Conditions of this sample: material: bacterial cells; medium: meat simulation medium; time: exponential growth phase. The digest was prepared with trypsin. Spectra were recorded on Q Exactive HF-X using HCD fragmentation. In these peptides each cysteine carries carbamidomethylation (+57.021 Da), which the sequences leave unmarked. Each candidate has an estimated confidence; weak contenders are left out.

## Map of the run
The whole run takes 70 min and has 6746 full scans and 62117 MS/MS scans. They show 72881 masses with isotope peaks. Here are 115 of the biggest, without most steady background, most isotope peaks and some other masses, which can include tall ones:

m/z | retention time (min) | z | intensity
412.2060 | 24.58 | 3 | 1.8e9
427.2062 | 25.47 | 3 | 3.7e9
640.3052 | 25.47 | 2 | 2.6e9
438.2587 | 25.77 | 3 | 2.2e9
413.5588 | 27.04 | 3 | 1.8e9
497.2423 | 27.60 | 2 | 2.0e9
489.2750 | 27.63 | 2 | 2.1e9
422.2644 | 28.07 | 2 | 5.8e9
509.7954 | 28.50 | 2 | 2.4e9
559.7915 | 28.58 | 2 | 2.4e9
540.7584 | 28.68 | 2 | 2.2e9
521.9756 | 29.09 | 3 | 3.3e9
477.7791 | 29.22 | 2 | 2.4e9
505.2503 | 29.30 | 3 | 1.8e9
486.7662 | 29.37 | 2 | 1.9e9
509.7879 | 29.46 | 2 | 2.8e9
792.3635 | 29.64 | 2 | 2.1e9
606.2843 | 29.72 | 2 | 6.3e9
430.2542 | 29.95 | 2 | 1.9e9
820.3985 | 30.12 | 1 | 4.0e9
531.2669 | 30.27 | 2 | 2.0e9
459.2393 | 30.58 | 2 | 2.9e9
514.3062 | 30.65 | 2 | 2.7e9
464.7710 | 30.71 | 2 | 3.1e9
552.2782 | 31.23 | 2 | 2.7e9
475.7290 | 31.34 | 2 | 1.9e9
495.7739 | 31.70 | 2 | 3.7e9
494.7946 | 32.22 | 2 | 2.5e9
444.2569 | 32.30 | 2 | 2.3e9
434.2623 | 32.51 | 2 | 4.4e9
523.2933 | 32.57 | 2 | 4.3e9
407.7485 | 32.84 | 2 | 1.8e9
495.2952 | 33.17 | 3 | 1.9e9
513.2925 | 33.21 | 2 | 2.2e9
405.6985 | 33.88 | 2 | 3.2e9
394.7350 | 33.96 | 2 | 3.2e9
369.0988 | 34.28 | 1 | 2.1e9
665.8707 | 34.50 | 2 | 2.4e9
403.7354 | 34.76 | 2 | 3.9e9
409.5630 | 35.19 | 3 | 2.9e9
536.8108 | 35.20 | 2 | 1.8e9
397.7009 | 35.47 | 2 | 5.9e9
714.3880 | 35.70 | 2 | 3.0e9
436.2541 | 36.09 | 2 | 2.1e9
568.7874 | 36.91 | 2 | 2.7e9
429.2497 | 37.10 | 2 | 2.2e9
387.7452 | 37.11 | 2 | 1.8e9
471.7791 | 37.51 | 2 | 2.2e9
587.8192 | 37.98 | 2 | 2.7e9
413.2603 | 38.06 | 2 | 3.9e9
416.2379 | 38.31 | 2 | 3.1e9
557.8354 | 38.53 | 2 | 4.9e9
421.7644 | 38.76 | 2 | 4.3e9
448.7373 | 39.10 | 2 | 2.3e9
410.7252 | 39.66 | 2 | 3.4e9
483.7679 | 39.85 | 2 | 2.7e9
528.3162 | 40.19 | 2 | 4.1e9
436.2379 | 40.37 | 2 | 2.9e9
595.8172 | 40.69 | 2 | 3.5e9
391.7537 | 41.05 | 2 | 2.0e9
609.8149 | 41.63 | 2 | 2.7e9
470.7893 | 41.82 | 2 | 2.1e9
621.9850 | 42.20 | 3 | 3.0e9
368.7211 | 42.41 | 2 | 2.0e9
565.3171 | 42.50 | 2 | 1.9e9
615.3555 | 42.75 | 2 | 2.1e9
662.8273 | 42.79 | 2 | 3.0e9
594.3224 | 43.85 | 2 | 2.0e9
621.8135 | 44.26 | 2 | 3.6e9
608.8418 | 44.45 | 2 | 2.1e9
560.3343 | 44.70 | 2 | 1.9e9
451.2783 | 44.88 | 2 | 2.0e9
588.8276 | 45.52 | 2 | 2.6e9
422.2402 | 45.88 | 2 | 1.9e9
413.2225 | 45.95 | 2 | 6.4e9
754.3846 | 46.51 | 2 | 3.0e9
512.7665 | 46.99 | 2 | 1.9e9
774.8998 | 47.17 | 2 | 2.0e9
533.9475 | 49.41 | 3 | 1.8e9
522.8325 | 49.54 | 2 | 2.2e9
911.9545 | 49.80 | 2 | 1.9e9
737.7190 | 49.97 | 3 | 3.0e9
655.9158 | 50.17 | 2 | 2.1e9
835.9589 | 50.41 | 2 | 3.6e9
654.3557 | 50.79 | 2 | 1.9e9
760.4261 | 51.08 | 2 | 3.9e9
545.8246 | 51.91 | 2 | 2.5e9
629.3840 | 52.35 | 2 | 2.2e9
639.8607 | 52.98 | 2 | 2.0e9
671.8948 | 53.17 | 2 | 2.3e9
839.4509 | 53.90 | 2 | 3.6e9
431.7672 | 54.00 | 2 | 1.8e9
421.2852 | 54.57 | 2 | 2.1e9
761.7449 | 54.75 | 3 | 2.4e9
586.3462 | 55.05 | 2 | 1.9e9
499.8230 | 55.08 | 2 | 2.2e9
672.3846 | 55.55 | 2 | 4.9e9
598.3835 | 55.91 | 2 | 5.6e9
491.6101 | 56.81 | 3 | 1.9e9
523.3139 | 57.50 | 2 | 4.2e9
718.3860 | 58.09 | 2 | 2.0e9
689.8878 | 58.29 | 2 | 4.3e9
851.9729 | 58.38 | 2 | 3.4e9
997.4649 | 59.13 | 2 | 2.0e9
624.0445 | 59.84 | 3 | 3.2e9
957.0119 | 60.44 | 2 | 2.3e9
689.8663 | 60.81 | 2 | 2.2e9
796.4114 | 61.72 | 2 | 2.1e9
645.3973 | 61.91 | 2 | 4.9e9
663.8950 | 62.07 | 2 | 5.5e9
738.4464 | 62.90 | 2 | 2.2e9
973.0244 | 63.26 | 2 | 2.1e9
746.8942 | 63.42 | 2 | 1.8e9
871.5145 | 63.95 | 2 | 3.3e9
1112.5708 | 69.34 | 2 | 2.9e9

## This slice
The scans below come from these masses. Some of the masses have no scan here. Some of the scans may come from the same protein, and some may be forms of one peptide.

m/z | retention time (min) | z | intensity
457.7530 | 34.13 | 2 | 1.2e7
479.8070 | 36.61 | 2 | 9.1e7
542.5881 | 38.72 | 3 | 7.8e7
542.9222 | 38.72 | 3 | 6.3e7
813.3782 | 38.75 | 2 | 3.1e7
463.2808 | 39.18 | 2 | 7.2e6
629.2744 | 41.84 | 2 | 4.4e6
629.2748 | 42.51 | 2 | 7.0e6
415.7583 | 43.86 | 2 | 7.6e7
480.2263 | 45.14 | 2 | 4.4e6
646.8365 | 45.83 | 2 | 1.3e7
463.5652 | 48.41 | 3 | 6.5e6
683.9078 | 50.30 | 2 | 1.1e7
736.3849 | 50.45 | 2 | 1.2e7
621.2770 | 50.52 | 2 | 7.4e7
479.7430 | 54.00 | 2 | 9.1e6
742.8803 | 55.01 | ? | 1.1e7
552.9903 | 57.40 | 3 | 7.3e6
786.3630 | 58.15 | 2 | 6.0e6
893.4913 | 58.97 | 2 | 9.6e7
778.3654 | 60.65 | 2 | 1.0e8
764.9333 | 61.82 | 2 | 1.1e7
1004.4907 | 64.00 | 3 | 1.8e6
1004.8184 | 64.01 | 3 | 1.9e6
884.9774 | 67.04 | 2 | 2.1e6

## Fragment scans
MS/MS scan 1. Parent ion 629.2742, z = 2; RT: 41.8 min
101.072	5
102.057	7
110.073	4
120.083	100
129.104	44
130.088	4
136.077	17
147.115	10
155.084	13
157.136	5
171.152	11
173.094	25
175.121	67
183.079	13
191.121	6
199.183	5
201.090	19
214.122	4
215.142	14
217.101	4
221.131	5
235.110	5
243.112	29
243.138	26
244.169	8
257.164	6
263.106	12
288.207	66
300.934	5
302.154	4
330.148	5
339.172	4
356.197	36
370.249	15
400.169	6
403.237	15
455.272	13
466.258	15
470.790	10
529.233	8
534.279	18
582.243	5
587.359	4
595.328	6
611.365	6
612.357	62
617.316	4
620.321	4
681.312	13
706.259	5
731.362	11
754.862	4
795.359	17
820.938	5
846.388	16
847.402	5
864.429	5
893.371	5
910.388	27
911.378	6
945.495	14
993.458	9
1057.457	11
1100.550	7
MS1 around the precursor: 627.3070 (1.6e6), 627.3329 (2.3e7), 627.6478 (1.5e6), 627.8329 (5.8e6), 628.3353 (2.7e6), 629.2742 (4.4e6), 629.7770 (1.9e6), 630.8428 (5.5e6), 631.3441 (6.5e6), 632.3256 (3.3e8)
Fragment annotation:
ion	m/z
y1	175.121
y2	288.207
y3	403.237
y4	534.279
y5	681.312
y6	795.359
y7	910.388
y8	1057.457
y8++	529.233
b2	201.090
y5-CH4SO	617.316
y6-CH4SO	731.362
y7-CH4SO	846.388
y8-CH4SO	993.458
b2-H2O	183.079
b3-H2O	330.148
b6-H2O	706.259
a1	102.057
a2	173.094
int(FD-CO)	235.110
int(FD)	263.106
imm(F)	120.083
Assignment: EAFDNM[+15.9949]MDIR
Confidence: 98%
Source protein: ATP synthase subunit delta (atpH, A0A2R7ZYI1)

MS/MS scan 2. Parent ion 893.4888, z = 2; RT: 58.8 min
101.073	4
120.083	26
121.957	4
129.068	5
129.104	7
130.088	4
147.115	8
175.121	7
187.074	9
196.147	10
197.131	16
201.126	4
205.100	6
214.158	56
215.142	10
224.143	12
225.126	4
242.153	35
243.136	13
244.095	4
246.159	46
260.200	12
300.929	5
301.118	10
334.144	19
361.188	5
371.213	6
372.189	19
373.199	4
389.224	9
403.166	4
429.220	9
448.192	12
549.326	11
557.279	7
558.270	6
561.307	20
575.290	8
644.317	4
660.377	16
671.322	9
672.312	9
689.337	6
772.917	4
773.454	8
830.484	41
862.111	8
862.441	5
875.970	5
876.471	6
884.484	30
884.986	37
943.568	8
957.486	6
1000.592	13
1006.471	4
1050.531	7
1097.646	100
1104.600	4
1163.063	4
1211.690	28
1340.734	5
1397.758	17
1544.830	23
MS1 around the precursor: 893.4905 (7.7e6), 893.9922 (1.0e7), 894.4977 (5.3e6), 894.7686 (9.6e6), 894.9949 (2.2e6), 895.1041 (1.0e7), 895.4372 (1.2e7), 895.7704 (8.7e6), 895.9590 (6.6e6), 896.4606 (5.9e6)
Fragment annotation:
ion	m/z
y1	175.121
y2	246.159
y3	361.188
y5	561.307
y6	660.377
y8	830.484
y9	943.568
y10	1000.592
y11	1097.646
y11++	549.326
y12	1211.690
y13	1340.734
y14	1397.758
y15	1544.830
y15++	772.917
b2	242.153
b3	389.224
b5	575.290
b6	689.337
b2-H2O	224.143
b2-NH3	225.126
b3-H2O	371.213
b4-NH3	429.220
b5-H2O	557.279
b6-H2O	671.322
b6-NH3	672.312
a1	101.073
a2	214.158
p-H2O++	884.484
int(GE)	187.074
int(LS)	201.126
int(FG)	205.100
int(EN)	244.095
int(GEN)	301.118
int(FGE)	334.144
int(FGEN)	448.192
imm(F)	120.083
p-H2O++ M+1	884.986
Assignment: QIFGENPGLGLVLSDAR
Confidence: 99%
Source protein: ATP synthase subunit delta (atpH, A0A2R7ZYI1)

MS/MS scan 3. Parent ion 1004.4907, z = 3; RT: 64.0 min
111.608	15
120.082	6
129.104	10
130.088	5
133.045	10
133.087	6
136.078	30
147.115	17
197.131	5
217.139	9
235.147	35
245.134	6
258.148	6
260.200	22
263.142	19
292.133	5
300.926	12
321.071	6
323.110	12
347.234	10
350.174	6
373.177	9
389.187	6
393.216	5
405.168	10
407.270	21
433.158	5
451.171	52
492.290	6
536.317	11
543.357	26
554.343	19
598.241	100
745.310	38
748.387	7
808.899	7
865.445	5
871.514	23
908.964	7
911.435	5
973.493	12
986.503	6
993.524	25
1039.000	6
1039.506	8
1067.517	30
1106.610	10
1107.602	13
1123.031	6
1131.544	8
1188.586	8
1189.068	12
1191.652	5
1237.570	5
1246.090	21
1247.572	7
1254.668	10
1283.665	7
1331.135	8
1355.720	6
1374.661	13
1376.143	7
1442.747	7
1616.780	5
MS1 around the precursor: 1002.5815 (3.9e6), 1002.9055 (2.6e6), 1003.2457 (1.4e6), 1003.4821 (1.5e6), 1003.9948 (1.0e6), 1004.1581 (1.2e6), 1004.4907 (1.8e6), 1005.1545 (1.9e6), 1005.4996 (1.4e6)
Fragment annotation:
ion	m/z
y1	147.115
y2	260.200
y4	536.317
y6	748.387
y10	1283.665
y13	1616.780
y13++	808.899
y14++	865.445
y15++	908.964
y16++	973.493
y17++	1039.000
y18++	1067.517
y19++	1131.544
y20++	1188.586
y21++	1246.090
y23++	1331.135
y24++	1374.661
b2	263.142
b3	350.174
b24++	1376.143
y1-H2O	129.104
y1-NH3	130.088
y19-NH3++	1123.031
y21-NH3++	1237.570
b2-H2O	245.134
b4-H2O	389.187
a2	235.147
int(SGI)	258.148
int(SGID)	373.177
imm(F)	120.082
imm(Y)	136.078
y17++ M+1	1039.506
Assignment: VYSGIDNQGMESIAFDFMTRPDFELK picked at isotope +1
Confidence: 98%
Source protein: PD-(D/E)XK motif protein (MX635_10175, A0AAW8REZ8)

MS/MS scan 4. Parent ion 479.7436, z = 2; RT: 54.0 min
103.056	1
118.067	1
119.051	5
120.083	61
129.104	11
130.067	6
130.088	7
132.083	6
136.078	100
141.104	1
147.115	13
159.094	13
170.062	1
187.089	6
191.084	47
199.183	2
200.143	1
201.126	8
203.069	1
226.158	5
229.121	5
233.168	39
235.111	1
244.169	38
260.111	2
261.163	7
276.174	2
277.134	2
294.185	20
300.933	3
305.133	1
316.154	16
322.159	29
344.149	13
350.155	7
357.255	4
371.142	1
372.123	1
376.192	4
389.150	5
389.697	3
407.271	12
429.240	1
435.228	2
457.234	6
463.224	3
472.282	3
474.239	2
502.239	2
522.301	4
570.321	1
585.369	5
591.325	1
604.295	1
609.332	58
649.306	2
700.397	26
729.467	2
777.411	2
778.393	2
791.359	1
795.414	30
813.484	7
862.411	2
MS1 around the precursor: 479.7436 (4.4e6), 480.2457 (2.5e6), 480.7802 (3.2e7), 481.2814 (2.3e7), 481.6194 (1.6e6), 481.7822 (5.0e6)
Fragment annotation:
ion	m/z
y1	147.115
y2	294.185
y3	407.271
y4	522.301
y5	609.332
y6	795.414
b2	350.155
y1-H2O	129.104
y1-NH3	130.088
y2-H2O	276.174
y5-H2O	591.325
y6-H2O	777.411
y6-NH3	778.393
y6-NH3++	389.697
a2	322.159
int(DL-CO)	201.126
int(SD)	203.069
int(DL)	229.121
int(LF-CO)	233.168
int(LF)	261.163
int(SDL)	316.154
int(WSD-H2O)	371.142
int(DLF)	376.192
int(WSD)	389.150
int(SDLF)	463.224
int(WSDL)	502.239
imm(F)	120.083
imm(Y)	136.078
imm(W)	159.094
Assignment: YWSDLFK
Confidence: 99%
Source protein: PD-(D/E)XK motif protein (MX635_10175, A0AAW8REZ8)

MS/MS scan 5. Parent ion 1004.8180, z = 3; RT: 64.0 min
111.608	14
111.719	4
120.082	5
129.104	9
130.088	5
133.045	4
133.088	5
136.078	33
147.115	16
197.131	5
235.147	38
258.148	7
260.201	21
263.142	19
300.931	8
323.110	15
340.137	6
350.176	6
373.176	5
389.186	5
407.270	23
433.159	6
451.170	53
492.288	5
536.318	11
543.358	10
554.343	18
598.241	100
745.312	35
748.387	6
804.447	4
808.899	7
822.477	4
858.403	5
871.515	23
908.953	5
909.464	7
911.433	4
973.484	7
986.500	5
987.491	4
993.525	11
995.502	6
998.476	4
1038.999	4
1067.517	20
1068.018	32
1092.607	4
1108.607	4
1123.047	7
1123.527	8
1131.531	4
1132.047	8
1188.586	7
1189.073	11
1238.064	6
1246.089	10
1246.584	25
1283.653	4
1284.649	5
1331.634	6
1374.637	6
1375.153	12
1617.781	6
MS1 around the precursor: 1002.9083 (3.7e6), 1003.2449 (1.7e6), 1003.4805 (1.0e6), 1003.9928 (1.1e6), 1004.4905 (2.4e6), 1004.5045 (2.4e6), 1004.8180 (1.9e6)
Fragment annotation:
ion	m/z
y1	147.115
y2	260.201
y4	536.318
y6	748.387
y10	1283.653
y13++	808.899
y15++	908.953
y16++	973.484
y17++	1038.999
y18++	1067.517
y19++	1131.531
y20++	1188.586
y21++	1246.089
y24++	1374.637
b2	263.142
b3	350.176
b20++	1132.047
b22++	1238.064
y1-H2O	129.104
y1-NH3	130.088
y19-NH3++	1123.047
b4-H2O	389.186
b20-NH3++	1123.527
a2	235.147
p-NH3+++	998.476
int(SGI)	258.148
int(SGID)	373.176
imm(F)	120.082
imm(Y)	136.078
y18++ M+1	1068.018
y21++ M+1	1246.584
y10 M+1	1284.649
Assignment: VYSGIDNQGMESIAFDFMTRPDFELK picked at isotope +2
Confidence: 45%
Alternatives: VYSGIDN[+0.9840]QGMESIAFDFMTRPDFELK picked at isotope +1, 40%; VYSGIDNQ[+0.9840]GMESIAFDFMTRPDFELK picked at isotope +1, 15%
Either deamidation, or the instrument picked a heavier isotope.
Source protein: PD-(D/E)XK motif protein (MX635_10175, A0AAW8REZ8)

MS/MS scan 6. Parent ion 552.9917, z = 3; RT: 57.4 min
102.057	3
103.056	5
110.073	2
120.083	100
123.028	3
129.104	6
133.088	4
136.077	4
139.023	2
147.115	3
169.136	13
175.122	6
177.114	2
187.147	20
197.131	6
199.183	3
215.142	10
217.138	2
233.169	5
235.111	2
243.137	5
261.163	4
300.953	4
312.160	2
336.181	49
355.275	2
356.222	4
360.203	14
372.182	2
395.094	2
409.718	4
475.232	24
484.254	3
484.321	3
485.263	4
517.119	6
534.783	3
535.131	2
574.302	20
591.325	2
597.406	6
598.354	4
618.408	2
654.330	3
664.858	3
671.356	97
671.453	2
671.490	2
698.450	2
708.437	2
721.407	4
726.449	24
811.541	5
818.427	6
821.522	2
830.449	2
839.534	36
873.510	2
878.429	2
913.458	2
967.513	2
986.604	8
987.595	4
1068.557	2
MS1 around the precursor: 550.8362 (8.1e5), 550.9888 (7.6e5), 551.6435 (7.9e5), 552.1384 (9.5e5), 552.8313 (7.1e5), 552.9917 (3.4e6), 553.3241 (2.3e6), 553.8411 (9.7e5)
Fragment annotation:
ion	m/z
y1	175.122
y3	360.203
y4	475.232
y5	574.302
y6	671.356
y6++	336.181
y7	818.427
y7++	409.718
b3	355.275
b4	484.321
b5	597.406
b6	726.449
b7	839.534
b8	986.604
y6-NH3	654.330
b3-H2O++	169.136
b6-H2O	708.437
b7-H2O	821.522
a6	698.450
a7	811.541
int(PV)	197.131
int(LE-CO)	215.142
int(LF-CO)	233.169
int(LE)	243.137
int(LF)	261.163
int(PVD)	312.160
int(LLE)	356.222
int(ELE)	372.182
imm(E)	102.057
imm(F)	120.083
Assignment: KLLELELFPVDNAR
Confidence: 99%
Source protein: PD-(D/E)XK motif protein (MX635_10175, A0AAW8REZ8)

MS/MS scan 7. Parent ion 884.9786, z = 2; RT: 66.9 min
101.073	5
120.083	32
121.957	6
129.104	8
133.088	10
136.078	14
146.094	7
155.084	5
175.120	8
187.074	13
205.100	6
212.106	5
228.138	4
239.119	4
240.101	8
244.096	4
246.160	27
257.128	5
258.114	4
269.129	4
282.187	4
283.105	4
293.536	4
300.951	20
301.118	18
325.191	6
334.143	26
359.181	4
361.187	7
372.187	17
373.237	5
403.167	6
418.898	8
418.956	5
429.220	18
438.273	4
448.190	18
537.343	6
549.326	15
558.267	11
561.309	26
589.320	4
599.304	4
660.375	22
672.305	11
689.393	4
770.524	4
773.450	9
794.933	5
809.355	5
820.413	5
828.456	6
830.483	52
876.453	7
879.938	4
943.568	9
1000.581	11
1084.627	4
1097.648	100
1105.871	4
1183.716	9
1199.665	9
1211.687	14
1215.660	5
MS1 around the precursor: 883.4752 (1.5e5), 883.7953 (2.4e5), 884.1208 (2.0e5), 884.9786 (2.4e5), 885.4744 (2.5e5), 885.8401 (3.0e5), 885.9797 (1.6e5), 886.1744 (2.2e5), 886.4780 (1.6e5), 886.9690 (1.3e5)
Relative to scan 2, the neutral mass is about 17.02 Da lighter. Shared peaks include scan 2's y5, y6, y8, y9, y10, y11, y11++ and y12. Shifted by that mass: scan 2's b5 to 558.267, b6 to 672.305.
Fragment annotation:
ion	m/z
y1	175.120
y2	246.160
y3	361.187
y5	561.309
y6	660.375
y7	773.450
y8	830.483
y9	943.568
y10	1000.581
y11	1097.648
y11++	549.326
y12	1211.687
b4	429.220
b5	558.267
b6	672.305
b8-NH3	809.355
p-NH3++	876.453
int(PG)	155.084
int(GE)	187.074
int(FG)	205.100
int(NP)	212.106
int(GLG)	228.138
int(EN)	244.096
int(NPG)	269.129
int(GEN-H2O)	283.105
int(GEN)	301.118
int(PGLG)	325.191
int(FGE)	334.143
int(PGLGL)	438.273
int(FGEN)	448.190
int(PGLGLV)	537.343
imm(F)	120.083
Assignment: Q[-17.0265]IFGENPGLGLVLSDAR
Confidence: 60%
Alternatives: QIFGEN[-17.0265]PGLGLVLSDAR, 5%; something unlisted, 35%
Too few site-determining ions to place the modification firmly.
Source protein: ATP synthase subunit delta (atpH, A0A2R7ZYI1), if the peptide is right

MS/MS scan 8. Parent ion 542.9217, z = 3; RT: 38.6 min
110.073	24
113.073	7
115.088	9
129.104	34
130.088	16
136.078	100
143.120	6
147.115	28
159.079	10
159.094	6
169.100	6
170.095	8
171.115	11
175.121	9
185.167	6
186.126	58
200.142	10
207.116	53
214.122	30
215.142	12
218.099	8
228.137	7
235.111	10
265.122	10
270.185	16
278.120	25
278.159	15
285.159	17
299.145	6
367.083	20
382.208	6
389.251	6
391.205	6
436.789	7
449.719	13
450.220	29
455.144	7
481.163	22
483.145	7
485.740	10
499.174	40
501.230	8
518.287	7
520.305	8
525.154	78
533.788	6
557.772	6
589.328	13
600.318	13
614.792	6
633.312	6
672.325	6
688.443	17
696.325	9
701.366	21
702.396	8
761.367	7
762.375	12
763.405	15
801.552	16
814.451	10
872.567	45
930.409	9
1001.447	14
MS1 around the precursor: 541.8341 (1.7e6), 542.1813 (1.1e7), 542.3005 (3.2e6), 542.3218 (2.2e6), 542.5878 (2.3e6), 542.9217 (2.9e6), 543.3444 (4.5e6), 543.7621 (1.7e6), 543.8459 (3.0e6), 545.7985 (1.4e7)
Fragment annotation:
ion	m/z
y1	147.115
y5	672.325
y7	930.409
y8	1001.447
y8++	501.230
y9++	557.772
y10++	614.792
y11++	696.325
b2	235.111
y1-H2O	129.104
y1-NH3	130.088
a2	207.116
int(YNL)	391.205
imm(H)	110.073
imm(Y)	136.078
Assignment: AYYNLAEEHDCIK picked at isotope +1
Confidence: 98%
Source protein: ATP synthase subunit delta (atpH, A0A2R7ZYI1)

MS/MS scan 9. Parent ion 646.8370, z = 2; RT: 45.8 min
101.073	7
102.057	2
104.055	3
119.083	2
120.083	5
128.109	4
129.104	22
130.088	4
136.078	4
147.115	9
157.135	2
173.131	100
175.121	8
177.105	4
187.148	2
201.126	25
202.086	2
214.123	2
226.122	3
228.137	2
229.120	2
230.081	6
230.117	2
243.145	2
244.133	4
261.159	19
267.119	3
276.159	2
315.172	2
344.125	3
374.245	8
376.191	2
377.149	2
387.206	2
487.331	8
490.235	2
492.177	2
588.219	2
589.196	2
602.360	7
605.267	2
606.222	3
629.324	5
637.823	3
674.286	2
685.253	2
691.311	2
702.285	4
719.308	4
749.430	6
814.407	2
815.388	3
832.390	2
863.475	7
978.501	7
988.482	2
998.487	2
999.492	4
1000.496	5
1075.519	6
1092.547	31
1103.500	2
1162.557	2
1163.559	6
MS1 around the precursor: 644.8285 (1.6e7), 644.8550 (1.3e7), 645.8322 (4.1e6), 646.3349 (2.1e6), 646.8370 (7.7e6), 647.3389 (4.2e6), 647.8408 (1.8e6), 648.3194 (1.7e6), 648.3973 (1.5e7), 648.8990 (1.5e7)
Fragment annotation:
ion	m/z
y1	147.115
y2	261.159
y3	374.245
y4	487.331
y5	602.360
y6	749.430
y7	863.475
y8	978.501
y9	1092.547
b2	201.126
b3	315.172
b6	691.311
y1-H2O	129.104
y1-NH3	130.088
y2-NH3	244.133
y9-NH3	1075.519
b6-NH3	674.286
a2	173.131
int(ND-CO)	202.086
int(VN)	214.123
int(IN)	228.137
int(DL)	229.120
int(ND)	230.081
int(NDN)	344.125
int(FDL)	376.191
int(DNF)	377.149
int(NFDL)	490.235
int(DNFD)	492.177
imm(F)	120.083
Assignment: TVNDNFDLINK
Confidence: 99%
Source protein: Uncharacterized protein (CKN69_13280, A0A7Z8G325)

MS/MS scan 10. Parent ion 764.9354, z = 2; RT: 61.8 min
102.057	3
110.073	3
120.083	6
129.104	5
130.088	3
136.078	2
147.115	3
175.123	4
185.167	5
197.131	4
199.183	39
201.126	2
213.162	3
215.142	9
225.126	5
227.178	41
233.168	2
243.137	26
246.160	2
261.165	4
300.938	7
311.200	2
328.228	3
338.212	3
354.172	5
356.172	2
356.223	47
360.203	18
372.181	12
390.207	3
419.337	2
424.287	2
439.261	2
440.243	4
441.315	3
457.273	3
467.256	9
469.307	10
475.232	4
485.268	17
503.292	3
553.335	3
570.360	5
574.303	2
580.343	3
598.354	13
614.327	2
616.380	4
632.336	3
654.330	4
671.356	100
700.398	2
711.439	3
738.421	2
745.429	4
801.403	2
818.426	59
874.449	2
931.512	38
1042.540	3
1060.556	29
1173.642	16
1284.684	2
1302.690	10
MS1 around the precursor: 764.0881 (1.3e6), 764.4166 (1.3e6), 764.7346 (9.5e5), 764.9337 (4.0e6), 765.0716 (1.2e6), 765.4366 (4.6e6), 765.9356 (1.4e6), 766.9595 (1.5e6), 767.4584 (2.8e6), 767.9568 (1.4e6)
Against scan 6, this peptide measures about 128.10 Da lighter. The peaks in common include that scan's y1, y3, y4, y5, y6 and y7. Shifted by that mass: that scan's b3 to 227.178 (b2 here), b4 to 356.223 (b3 here), b5 to 469.307 (b4 here), b6 to 598.354 (b5 here), b7 to 711.439 (b6 here).
Fragment annotation:
ion	m/z
y1	175.123
y2	246.160
y3	360.203
y4	475.232
y5	574.303
y6	671.356
y7	818.426
y8	931.512
y9	1060.556
y10	1173.642
y11	1302.690
b2	227.178
b3	356.223
b4	469.307
b5	598.354
b6	711.439
y6-NH3	654.330
y7-NH3	801.403
y9-H2O	1042.540
y11-H2O	1284.684
b3-H2O	338.212
b5-H2O	580.343
a2	199.183
a3	328.228
a4	441.315
a5	570.360
int(PV)	197.131
int(LE-CO)	215.142
int(LE-H2O)	225.126
int(LF-CO)	233.168
int(LE)	243.137
int(LF)	261.165
int(ELE-H2O)	354.172
int(ELE)	372.181
int(ELF)	390.207
int(LELE)	485.268
int(LELF)	503.292
imm(E)	102.057
imm(F)	120.083
Assignment: LLELELFPVDNAR
Confidence: 99%
Source protein: PD-(D/E)XK motif protein (MX635_10175, A0AAW8REZ8)

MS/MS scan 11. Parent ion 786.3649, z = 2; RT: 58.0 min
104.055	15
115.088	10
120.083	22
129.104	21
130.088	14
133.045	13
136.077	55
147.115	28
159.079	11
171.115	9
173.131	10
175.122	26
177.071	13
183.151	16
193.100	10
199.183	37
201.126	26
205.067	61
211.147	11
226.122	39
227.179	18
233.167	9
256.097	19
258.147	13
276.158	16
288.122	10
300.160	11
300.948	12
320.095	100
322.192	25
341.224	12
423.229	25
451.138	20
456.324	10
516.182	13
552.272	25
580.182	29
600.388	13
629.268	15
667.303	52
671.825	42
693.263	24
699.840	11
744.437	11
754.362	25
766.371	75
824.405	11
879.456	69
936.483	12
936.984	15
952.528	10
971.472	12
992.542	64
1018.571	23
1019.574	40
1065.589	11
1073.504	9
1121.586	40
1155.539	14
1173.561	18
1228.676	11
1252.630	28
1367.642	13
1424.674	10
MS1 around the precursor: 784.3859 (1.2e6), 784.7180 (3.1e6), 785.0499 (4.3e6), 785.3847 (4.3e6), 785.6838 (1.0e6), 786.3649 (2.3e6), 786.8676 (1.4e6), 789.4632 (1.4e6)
Fragment annotation:
ion	m/z
y1	147.115
y2	276.158
y3	423.229
y4	552.272
y5	667.303
y6	766.371
y7	879.456
y8	992.542
y9	1121.586
y10	1252.630
y11	1367.642
y12	1424.674
b2	205.067
b3	320.095
b4	451.138
b5	580.182
b6	693.263
y1-H2O	129.104
y1-NH3	130.088
y2-H2O	258.147
b3-CH4SO	256.097
b5-CH4SO	516.182
b6-CH4SO	629.268
a2	177.071
p-CH4SO++	754.362
int(LI-CO)	199.183
int(LI)	227.179
imm(M)	104.055
imm(F)	120.083
Assignment: M[+15.9949]GDMELIVDEFEK
Confidence: 99%
Source protein: ATP synthase subunit delta (atpH, A0A2R7ZYI1)

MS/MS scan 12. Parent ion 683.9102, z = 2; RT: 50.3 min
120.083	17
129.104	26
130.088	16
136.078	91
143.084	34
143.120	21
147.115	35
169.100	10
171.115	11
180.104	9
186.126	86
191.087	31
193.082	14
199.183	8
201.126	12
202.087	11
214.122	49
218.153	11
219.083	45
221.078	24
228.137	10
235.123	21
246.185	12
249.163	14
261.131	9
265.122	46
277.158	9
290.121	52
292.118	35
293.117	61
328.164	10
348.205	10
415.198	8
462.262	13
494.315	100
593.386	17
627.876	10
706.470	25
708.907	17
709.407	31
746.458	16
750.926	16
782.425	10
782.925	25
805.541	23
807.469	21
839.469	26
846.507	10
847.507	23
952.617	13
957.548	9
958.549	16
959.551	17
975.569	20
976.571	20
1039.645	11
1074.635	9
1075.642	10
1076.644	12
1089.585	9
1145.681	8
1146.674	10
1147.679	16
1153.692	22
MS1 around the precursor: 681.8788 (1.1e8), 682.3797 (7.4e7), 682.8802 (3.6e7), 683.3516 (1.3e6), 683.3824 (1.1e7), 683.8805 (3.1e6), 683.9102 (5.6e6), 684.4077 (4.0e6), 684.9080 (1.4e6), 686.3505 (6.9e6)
Fragment annotation:
ion	m/z
y1	147.115
y4	494.315
y5	593.386
y6	706.470
y7	805.541
y8	952.617
y9	1039.645
y10	1153.692
b2	214.122
b3	328.164
b4	415.198
y1-H2O	129.104
y1-NH3	130.088
a2	186.126
imm(F)	120.083
Assignment: NVNSFVLVPHIK
Confidence: 90%
Source protein: PD-(D/E)XK motif protein (MX635_10175, A0AAW8REZ8)

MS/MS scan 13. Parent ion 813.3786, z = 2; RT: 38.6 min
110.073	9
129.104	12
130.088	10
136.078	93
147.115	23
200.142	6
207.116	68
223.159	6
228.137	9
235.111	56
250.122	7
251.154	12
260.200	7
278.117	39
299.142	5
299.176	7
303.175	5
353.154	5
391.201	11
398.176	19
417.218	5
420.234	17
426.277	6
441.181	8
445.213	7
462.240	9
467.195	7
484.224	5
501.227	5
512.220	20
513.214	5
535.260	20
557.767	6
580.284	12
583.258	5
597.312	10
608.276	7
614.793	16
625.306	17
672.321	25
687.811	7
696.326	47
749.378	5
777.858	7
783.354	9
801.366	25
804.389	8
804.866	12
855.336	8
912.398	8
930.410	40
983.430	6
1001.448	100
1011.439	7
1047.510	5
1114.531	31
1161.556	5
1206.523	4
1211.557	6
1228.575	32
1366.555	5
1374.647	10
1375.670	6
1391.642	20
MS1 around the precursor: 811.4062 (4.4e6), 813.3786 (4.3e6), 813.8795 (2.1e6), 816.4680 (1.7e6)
Fragment annotation:
ion	m/z
y1	147.115
y2	260.200
y3	420.234
y4	535.260
y5	672.321
y6	801.366
y7	930.410
y8	1001.448
y8++	501.227
y9	1114.531
y9++	557.767
y10	1228.575
y10++	614.793
y11	1391.642
y11++	696.326
y12++	777.858
b2	235.111
b3	398.176
b4	512.220
b5	625.306
b10	1206.523
b11	1366.555
y1-H2O	129.104
y1-NH3	130.088
y6-H2O	783.354
y7-H2O	912.398
y8-H2O	983.430
y10-NH3	1211.557
y11-NH3++	687.811
b5-NH3	608.276
a2	207.116
a4	484.224
a5	597.312
p-NH3++	804.866
int(NL-CO)	200.142
int(NL)	228.137
int(YN-CO)	250.122
int(YN)	278.117
int(NLA)	299.176
int(YNL)	391.201
int(YYN)	441.181
int(YNLA)	462.240
int(AEEH)	467.195
imm(H)	110.073
imm(Y)	136.078
Assignment: AYYNLAEEHDCIK
Confidence: 99%
Source protein: ATP synthase subunit delta (atpH, A0A2R7ZYI1)

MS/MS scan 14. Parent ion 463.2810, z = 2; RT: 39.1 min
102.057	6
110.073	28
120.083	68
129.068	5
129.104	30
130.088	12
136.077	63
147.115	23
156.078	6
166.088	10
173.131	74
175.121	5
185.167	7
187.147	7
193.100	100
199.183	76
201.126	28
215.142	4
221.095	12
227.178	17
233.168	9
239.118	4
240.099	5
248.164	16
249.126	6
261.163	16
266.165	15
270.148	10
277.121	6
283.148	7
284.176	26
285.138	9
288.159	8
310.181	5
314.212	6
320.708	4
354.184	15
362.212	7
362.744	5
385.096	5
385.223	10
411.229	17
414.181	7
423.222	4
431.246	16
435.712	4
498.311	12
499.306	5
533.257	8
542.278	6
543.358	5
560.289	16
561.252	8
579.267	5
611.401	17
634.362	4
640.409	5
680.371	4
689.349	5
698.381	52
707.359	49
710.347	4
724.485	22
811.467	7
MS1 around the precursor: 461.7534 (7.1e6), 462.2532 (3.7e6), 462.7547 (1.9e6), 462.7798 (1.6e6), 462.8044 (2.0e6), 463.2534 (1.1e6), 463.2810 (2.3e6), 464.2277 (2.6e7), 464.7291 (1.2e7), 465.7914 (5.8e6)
Fragment annotation:
ion	m/z
y1	147.115
y2	248.164
y3	411.229
y6	698.381
y7	811.467
b2	227.178
b3	314.212
y1-H2O	129.104
y1-NH3	130.088
y6-H2O	680.371
a2	199.183
int(ISS-H2O)	270.148
int(ISS)	288.159
imm(Y)	136.077
Assignment: LISSIYTK picked at isotope +1
Confidence: 99%
Source protein: PD-(D/E)XK motif protein (MX635_10175, A0AAW8REZ8)

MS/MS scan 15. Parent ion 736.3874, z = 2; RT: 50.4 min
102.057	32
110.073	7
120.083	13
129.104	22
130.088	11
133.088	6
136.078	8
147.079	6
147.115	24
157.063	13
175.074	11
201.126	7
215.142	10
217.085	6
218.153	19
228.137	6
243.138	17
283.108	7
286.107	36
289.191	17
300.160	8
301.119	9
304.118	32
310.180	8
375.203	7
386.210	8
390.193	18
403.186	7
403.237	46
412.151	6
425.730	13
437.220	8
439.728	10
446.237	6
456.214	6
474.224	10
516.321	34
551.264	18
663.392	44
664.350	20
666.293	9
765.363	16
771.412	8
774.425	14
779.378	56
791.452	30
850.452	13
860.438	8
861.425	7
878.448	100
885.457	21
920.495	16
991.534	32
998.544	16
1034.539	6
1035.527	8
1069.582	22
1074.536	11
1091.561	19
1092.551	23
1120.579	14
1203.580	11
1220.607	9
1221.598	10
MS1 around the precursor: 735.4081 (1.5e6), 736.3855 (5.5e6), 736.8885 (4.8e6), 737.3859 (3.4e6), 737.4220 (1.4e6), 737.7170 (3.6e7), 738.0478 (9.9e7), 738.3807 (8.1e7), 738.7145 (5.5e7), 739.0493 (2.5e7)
Fragment annotation:
ion	m/z
y1	147.115
y2	310.180
y6	771.412
y6++	386.210
y7	885.457
y8	998.544
y9	1069.582
b2	175.074
b3	304.118
b4	403.186
b5	474.224
y1-H2O	129.104
y1-NH3	130.088
b2-H2O	157.063
b3-H2O	286.107
b5-H2O	456.214
a2	147.079
int(EVA)	300.160
imm(E)	102.057
imm(F)	120.083
imm(Y)	136.078
Assignment: SSEVAINSFNLYK
Confidence: 99%
Source protein: PD-(D/E)XK motif protein (MX635_10175, A0AAW8REZ8)

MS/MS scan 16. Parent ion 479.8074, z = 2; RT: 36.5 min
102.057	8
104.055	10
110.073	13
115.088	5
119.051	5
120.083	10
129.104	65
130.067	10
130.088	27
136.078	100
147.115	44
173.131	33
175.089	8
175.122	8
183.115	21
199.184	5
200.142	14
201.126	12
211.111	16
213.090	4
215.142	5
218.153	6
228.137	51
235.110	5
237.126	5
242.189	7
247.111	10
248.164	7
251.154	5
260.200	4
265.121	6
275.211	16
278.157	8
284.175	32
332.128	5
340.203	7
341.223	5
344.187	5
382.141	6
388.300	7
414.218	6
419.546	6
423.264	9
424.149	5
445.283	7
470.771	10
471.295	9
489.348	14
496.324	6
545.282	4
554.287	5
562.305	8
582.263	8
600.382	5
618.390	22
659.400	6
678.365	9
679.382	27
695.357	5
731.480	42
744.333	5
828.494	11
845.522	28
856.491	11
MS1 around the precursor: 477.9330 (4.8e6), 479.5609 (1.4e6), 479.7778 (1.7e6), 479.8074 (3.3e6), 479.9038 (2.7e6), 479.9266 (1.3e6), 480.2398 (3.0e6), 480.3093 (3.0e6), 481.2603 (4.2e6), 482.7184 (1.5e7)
Fragment annotation:
ion	m/z
y1	147.115
y2	275.211
y3	388.300
y4	489.348
y5	618.390
y6	731.480
y7	845.522
y7++	423.264
b2	228.137
b3	341.223
y1-H2O	129.104
y1-NH3	130.088
y5-H2O	600.382
y7-NH3	828.494
b2-NH3	211.111
b5-NH3	554.287
a2	200.142
p-NH3++	471.295
int(LET)	344.187
imm(E)	102.057
Assignment: LNLETLKK
Confidence: 99%
Source protein: ATP synthase subunit delta (atpH, A0A2R7ZYI1)

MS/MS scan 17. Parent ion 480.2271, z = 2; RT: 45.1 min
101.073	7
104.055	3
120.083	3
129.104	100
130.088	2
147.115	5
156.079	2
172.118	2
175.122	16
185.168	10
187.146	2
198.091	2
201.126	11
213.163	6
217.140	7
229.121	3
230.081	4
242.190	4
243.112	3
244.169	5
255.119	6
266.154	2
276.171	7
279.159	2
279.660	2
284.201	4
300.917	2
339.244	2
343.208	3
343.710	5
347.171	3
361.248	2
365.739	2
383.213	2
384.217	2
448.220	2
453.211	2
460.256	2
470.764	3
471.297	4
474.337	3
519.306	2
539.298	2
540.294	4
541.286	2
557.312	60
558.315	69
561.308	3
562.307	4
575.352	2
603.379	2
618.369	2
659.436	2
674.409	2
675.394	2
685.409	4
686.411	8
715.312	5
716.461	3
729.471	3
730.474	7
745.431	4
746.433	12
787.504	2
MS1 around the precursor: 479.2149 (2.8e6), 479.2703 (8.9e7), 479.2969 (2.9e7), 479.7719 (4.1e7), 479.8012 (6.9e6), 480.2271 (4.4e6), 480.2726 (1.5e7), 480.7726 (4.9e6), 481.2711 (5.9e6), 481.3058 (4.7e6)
Fragment annotation: -
Assignment: no peptide assigned

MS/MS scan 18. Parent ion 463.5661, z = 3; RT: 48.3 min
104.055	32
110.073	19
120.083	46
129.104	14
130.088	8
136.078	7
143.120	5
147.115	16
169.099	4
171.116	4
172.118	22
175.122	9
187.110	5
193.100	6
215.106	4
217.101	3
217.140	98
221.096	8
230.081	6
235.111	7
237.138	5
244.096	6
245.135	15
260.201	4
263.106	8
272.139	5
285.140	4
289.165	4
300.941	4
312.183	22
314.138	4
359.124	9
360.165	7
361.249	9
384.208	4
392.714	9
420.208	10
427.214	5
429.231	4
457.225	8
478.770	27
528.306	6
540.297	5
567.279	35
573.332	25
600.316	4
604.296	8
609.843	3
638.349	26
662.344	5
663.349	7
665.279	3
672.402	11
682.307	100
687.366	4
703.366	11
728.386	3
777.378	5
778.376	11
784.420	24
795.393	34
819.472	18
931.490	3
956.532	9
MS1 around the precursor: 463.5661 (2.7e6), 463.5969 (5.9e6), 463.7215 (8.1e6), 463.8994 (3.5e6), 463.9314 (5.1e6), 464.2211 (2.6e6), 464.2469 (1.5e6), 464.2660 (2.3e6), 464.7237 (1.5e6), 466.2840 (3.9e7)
Fragment annotation:
ion	m/z
y1	175.122
y2	312.183
y3	427.214
y4	540.297
y5	687.366
y6	784.420
y6++	392.714
y7	931.490
b2	215.106
a2	187.110
imm(H)	110.073
imm(F)	120.083
Assignment: VDNEFPFIDHR
Confidence: 99%
Source protein: PD-(D/E)XK motif protein (MX635_10175, A0AAW8REZ8)
Further peaks fit a co-eluting peptide: IGYVHFVPDTLK [z=3] - y1 147.115, b2 171.116, y2 260.201, y3 361.249, y5 573.332, y6 672.402, y7 819.472, y8 956.532

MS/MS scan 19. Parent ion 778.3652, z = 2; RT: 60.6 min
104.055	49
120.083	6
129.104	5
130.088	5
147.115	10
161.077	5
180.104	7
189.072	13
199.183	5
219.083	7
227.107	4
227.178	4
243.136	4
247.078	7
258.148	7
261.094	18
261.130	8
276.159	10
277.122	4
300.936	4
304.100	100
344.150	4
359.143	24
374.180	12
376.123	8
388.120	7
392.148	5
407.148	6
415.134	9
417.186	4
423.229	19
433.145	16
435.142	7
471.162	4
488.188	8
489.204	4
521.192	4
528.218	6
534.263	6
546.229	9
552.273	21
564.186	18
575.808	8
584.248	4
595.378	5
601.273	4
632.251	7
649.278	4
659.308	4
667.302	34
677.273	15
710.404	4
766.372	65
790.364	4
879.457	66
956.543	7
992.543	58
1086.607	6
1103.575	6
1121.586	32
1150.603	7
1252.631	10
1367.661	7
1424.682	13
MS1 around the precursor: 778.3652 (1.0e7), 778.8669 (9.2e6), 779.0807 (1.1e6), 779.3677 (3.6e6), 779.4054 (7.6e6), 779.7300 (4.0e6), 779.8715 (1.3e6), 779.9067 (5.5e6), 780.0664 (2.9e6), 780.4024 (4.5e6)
Compared with scan 11, the neutral mass is about 16.00 Da lighter. Shared peaks include that scan's y5, y6, y7, y8, y9, y10, y11 and y12. Shifted by that mass: scan 11's b2 to 189.072, b3 to 304.100, b4 to 435.142, b5 to 564.186, b6 to 677.273.
Fragment annotation:
ion	m/z
y1	147.115
y2	276.159
y3	423.229
y4	552.273
y5	667.302
y6	766.372
y7	879.457
y8	992.543
y9	1121.586
y10	1252.631
y11	1367.661
y12	1424.682
b2	189.072
b3	304.100
b4	435.142
b5	564.186
b6	677.273
b7	790.364
y1-H2O	129.104
y1-NH3	130.088
y2-H2O	258.148
y4-H2O	534.263
y9-H2O	1103.575
a2	161.077
a4	407.148
a6	649.278
int(LI-CO)	199.183
int(DM-CO)	219.083
int(LI)	227.178
int(EL)	243.136
int(DM)	247.078
int(ME)	261.094
int(EF)	277.122
int(VDE)	344.150
int(MEL)	374.180
int(DME)	376.123
int(DEF)	392.148
int(GDME)	433.145
int(DEFE)	521.192
imm(M)	104.055
imm(F)	120.083
Assignment: MGDMELIVDEFEK
Confidence: 99%
Source protein: ATP synthase subunit delta (atpH, A0A2R7ZYI1)

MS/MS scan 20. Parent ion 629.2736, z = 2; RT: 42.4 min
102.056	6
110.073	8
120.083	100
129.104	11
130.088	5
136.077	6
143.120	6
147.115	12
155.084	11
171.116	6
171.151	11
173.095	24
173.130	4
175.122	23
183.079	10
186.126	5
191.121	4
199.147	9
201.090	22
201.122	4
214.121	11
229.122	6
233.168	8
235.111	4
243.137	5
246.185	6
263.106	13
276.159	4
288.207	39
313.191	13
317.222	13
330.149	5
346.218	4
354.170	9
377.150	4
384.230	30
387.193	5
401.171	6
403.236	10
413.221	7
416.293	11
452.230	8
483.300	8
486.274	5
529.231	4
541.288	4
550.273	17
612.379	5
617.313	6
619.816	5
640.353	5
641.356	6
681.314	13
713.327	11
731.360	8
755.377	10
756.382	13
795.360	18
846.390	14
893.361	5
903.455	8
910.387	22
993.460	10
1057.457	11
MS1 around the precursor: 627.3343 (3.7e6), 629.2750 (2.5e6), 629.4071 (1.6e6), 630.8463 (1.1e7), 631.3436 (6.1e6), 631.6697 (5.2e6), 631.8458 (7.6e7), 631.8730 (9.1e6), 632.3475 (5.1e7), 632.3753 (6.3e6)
Same precursor as scan 1. A modification may sit on another residue here, which would move the fragments between the two sites. Shared peaks include scan 1's y1, y2, y3, y5, y6, y7, y8 and y8++.
Fragment annotation:
ion	m/z
y1	175.122
y2	288.207
y3	403.236
y4	550.273
y5	681.314
y6	795.360
y7	910.387
y8	1057.457
y8++	529.231
b2	201.090
y4-CH4SO	486.274
y5-CH4SO	617.313
y6-CH4SO	731.360
y7-CH4SO	846.390
y7-NH3	893.361
y8-CH4SO	993.460
b2-H2O	183.079
b3-H2O	330.149
a1	102.056
a2	173.095
int(DI)	229.122
int(FD-CO)	235.111
int(FD)	263.106
int(FDN)	377.150
imm(F)	120.083
Assignment: EAFDNMM[+15.9949]DIR
Confidence: 95%
Source protein: ATP synthase subunit delta (atpH, A0A2R7ZYI1)

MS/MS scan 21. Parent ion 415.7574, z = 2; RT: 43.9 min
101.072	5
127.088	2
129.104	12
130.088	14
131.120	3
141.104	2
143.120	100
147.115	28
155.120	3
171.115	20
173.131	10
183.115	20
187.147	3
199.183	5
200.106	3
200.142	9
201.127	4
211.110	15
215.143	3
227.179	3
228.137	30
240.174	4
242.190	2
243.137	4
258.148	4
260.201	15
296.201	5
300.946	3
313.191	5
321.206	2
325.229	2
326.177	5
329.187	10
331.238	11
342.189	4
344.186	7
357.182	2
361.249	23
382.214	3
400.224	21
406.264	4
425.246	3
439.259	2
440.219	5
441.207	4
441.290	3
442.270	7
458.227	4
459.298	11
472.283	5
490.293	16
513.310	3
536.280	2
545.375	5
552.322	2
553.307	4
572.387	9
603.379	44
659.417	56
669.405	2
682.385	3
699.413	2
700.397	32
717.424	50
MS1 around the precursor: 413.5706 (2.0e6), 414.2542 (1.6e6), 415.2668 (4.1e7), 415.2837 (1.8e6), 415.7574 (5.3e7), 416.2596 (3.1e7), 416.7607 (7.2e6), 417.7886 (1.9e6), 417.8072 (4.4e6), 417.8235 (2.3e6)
Against scan 16, this peptide measures about 128.10 Da lighter. Recurring here: that scan's b2 and y1. Moved by the same mass: scan 16's y3 to 260.201 (y2 here), y4 to 361.249 (y3 here), y5 to 490.293 (y4 here), y6 to 603.379 (y5 here), y7 to 717.424 (y6 here).
Fragment annotation:
ion	m/z
y1	147.115
y2	260.201
y3	361.249
y4	490.293
y5	603.379
y6	717.424
b2	228.137
y1-H2O	129.104
y1-NH3	130.088
y2-H2O	242.190
y4-H2O	472.283
y6-H2O	699.413
y6-NH3	700.397
b2-NH3	211.110
b5-H2O	553.307
a2	200.142
int(TL-CO)	187.147
int(TL)	215.143
int(LE)	243.137
int(LET-H2O)	326.177
int(LET)	344.186
int(NLE)	357.182
int(NLET)	458.227
Assignment: LNLETLK
Confidence: 98%
Source protein: ATP synthase subunit delta (atpH, A0A2R7ZYI1)

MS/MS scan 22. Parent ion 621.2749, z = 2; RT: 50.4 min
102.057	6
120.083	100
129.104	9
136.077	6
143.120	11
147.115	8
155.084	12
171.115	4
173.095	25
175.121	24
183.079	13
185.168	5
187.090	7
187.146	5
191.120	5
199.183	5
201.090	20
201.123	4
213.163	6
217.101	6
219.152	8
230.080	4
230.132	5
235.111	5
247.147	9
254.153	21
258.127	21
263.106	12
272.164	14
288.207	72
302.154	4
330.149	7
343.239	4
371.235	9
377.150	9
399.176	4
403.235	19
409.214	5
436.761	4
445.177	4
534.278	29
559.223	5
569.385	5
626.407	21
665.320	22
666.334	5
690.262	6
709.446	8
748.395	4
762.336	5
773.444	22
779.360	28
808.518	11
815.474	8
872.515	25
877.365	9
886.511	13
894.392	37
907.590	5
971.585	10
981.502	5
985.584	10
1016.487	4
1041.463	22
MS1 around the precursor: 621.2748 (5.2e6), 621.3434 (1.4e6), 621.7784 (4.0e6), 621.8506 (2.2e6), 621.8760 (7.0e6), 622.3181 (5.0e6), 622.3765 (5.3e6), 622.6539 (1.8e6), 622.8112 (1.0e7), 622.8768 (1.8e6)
Compared with scan 20, the neutral mass is about 16.00 Da lighter. Recurring here: that scan's b2, y1, y2 and y3. Moved by the same mass: that scan's y4 to 534.278, y5 to 665.320, y6 to 779.360, y7 to 894.392, y8 to 1041.463.
Fragment annotation:
ion	m/z
y1	175.121
y2	288.207
y3	403.235
y4	534.278
y5	665.320
y6	779.360
y7	894.392
y8	1041.463
b2	201.090
y6-NH3	762.336
y7-NH3	877.365
b2-H2O	183.079
b3-H2O	330.149
b4-H2O	445.177
b5-H2O	559.223
b6-H2O	690.262
a1	102.057
a2	173.095
int(DN)	230.080
int(FD-CO)	235.111
int(FD)	263.106
int(FDN)	377.150
imm(F)	120.083
Assignment: EAFDNMMDIR
Confidence: 99%
Source protein: ATP synthase subunit delta (atpH, A0A2R7ZYI1)
Further peaks fit a co-eluting peptide: ASIVVM[+15.9949]GPLLAR [z=2] - b3 272.164, b4 371.235, y5 569.385, y6 626.407, y7 773.444, y8 872.515, y9 971.585

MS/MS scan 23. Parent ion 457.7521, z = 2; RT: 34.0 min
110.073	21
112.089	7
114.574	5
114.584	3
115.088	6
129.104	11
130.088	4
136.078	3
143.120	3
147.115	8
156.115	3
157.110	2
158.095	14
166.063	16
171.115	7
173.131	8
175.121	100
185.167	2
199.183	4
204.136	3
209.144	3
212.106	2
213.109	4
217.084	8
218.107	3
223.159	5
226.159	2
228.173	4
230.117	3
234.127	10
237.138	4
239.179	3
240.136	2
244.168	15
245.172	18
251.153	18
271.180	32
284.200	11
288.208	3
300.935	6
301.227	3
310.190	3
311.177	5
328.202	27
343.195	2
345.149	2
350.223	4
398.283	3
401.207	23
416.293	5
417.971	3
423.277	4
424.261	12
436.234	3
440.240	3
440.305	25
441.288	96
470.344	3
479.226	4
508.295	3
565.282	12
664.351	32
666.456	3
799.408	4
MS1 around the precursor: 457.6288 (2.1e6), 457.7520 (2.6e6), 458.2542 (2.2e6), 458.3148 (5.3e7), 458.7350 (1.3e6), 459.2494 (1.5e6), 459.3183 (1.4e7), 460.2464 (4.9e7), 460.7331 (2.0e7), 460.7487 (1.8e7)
Fragment annotation:
ion	m/z
y1	175.121
y3	436.234
y4	565.282
y5	664.351
y6++	401.207
b2	251.153
b3	350.223
b4++	240.136
y1-H2O	157.110
y1-NH3	158.095
a2	223.159
imm(H)	110.073
imm(R-NH3)	112.089
Assignment: IHVEFNR
Confidence: 95%
Source protein: PD-(D/E)XK motif protein (MX635_10175, A0AAW8REZ8)

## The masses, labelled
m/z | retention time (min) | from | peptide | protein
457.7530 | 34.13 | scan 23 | IHVEFNR | PD-(D/E)XK motif protein (A0AAW8REZ8)
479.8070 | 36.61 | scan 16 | LNLETLKK | atpH
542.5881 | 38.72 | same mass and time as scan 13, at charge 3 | AYYNLAEEHDCIK | atpH
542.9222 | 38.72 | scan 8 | AYYNLAEEHDCIK picked at isotope +1 | atpH
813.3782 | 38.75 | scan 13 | AYYNLAEEHDCIK | atpH
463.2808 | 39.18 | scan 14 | LISSIYTK picked at isotope +1 | PD-(D/E)XK motif protein (A0AAW8REZ8)
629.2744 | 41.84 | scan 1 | EAFDNM[+15.9949]MDIR | atpH
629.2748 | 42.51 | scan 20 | EAFDNMM[+15.9949]DIR | atpH
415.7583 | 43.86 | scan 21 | LNLETLK | atpH
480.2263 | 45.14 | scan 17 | unknown | -
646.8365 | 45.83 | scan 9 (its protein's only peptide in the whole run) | TVNDNFDLINK | Uncharacterized protein (A0A7Z8G325) (rests on one peptide)
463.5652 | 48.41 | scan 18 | VDNEFPFIDHR | PD-(D/E)XK motif protein (A0AAW8REZ8)
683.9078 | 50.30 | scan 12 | NVNSFVLVPHIK | PD-(D/E)XK motif protein (A0AAW8REZ8)
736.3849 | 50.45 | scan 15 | SSEVAINSFNLYK | PD-(D/E)XK motif protein (A0AAW8REZ8)
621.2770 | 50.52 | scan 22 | EAFDNMMDIR | atpH
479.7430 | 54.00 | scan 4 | YWSDLFK | PD-(D/E)XK motif protein (A0AAW8REZ8)
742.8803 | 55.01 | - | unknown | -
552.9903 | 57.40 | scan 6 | KLLELELFPVDNAR | PD-(D/E)XK motif protein (A0AAW8REZ8)
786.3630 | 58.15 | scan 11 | M[+15.9949]GDMELIVDEFEK | atpH
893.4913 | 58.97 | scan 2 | QIFGENPGLGLVLSDAR | atpH
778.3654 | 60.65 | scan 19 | MGDMELIVDEFEK | atpH
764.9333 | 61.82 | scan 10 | LLELELFPVDNAR | PD-(D/E)XK motif protein (A0AAW8REZ8)
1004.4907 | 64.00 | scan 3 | VYSGIDNQGMESIAFDFMTRPDFELK picked at isotope +1 | PD-(D/E)XK motif protein (A0AAW8REZ8)
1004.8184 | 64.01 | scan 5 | VYSGIDNQGMESIAFDFMTRPDFELK picked at isotope +2 (uncertain) | PD-(D/E)XK motif protein (A0AAW8REZ8)
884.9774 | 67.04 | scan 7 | Q[-17.0265]IFGENPGLGLVLSDAR (uncertain) | atpH, if the peptide is right

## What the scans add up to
- Scans 1, 2, 8, 11, 13, 16, 19, 20, 21 and 22: 6 peptides of ATP synthase subunit delta (atpH, A0A2R7ZYI1). These scans cover residues 15-54, 88-100 and 169-176 of its 180 residues. Scan 7 may belong here too.
- Scans 3, 4, 5, 6, 10, 12, 14, 15, 18 and 23: 9 peptides of PD-(D/E)XK motif protein (MX635_10175, A0AAW8REZ8). These scans cover residues 5-16, 20-45, 107-113, 202-222, 228-248 and 265-275 of its 305 residues.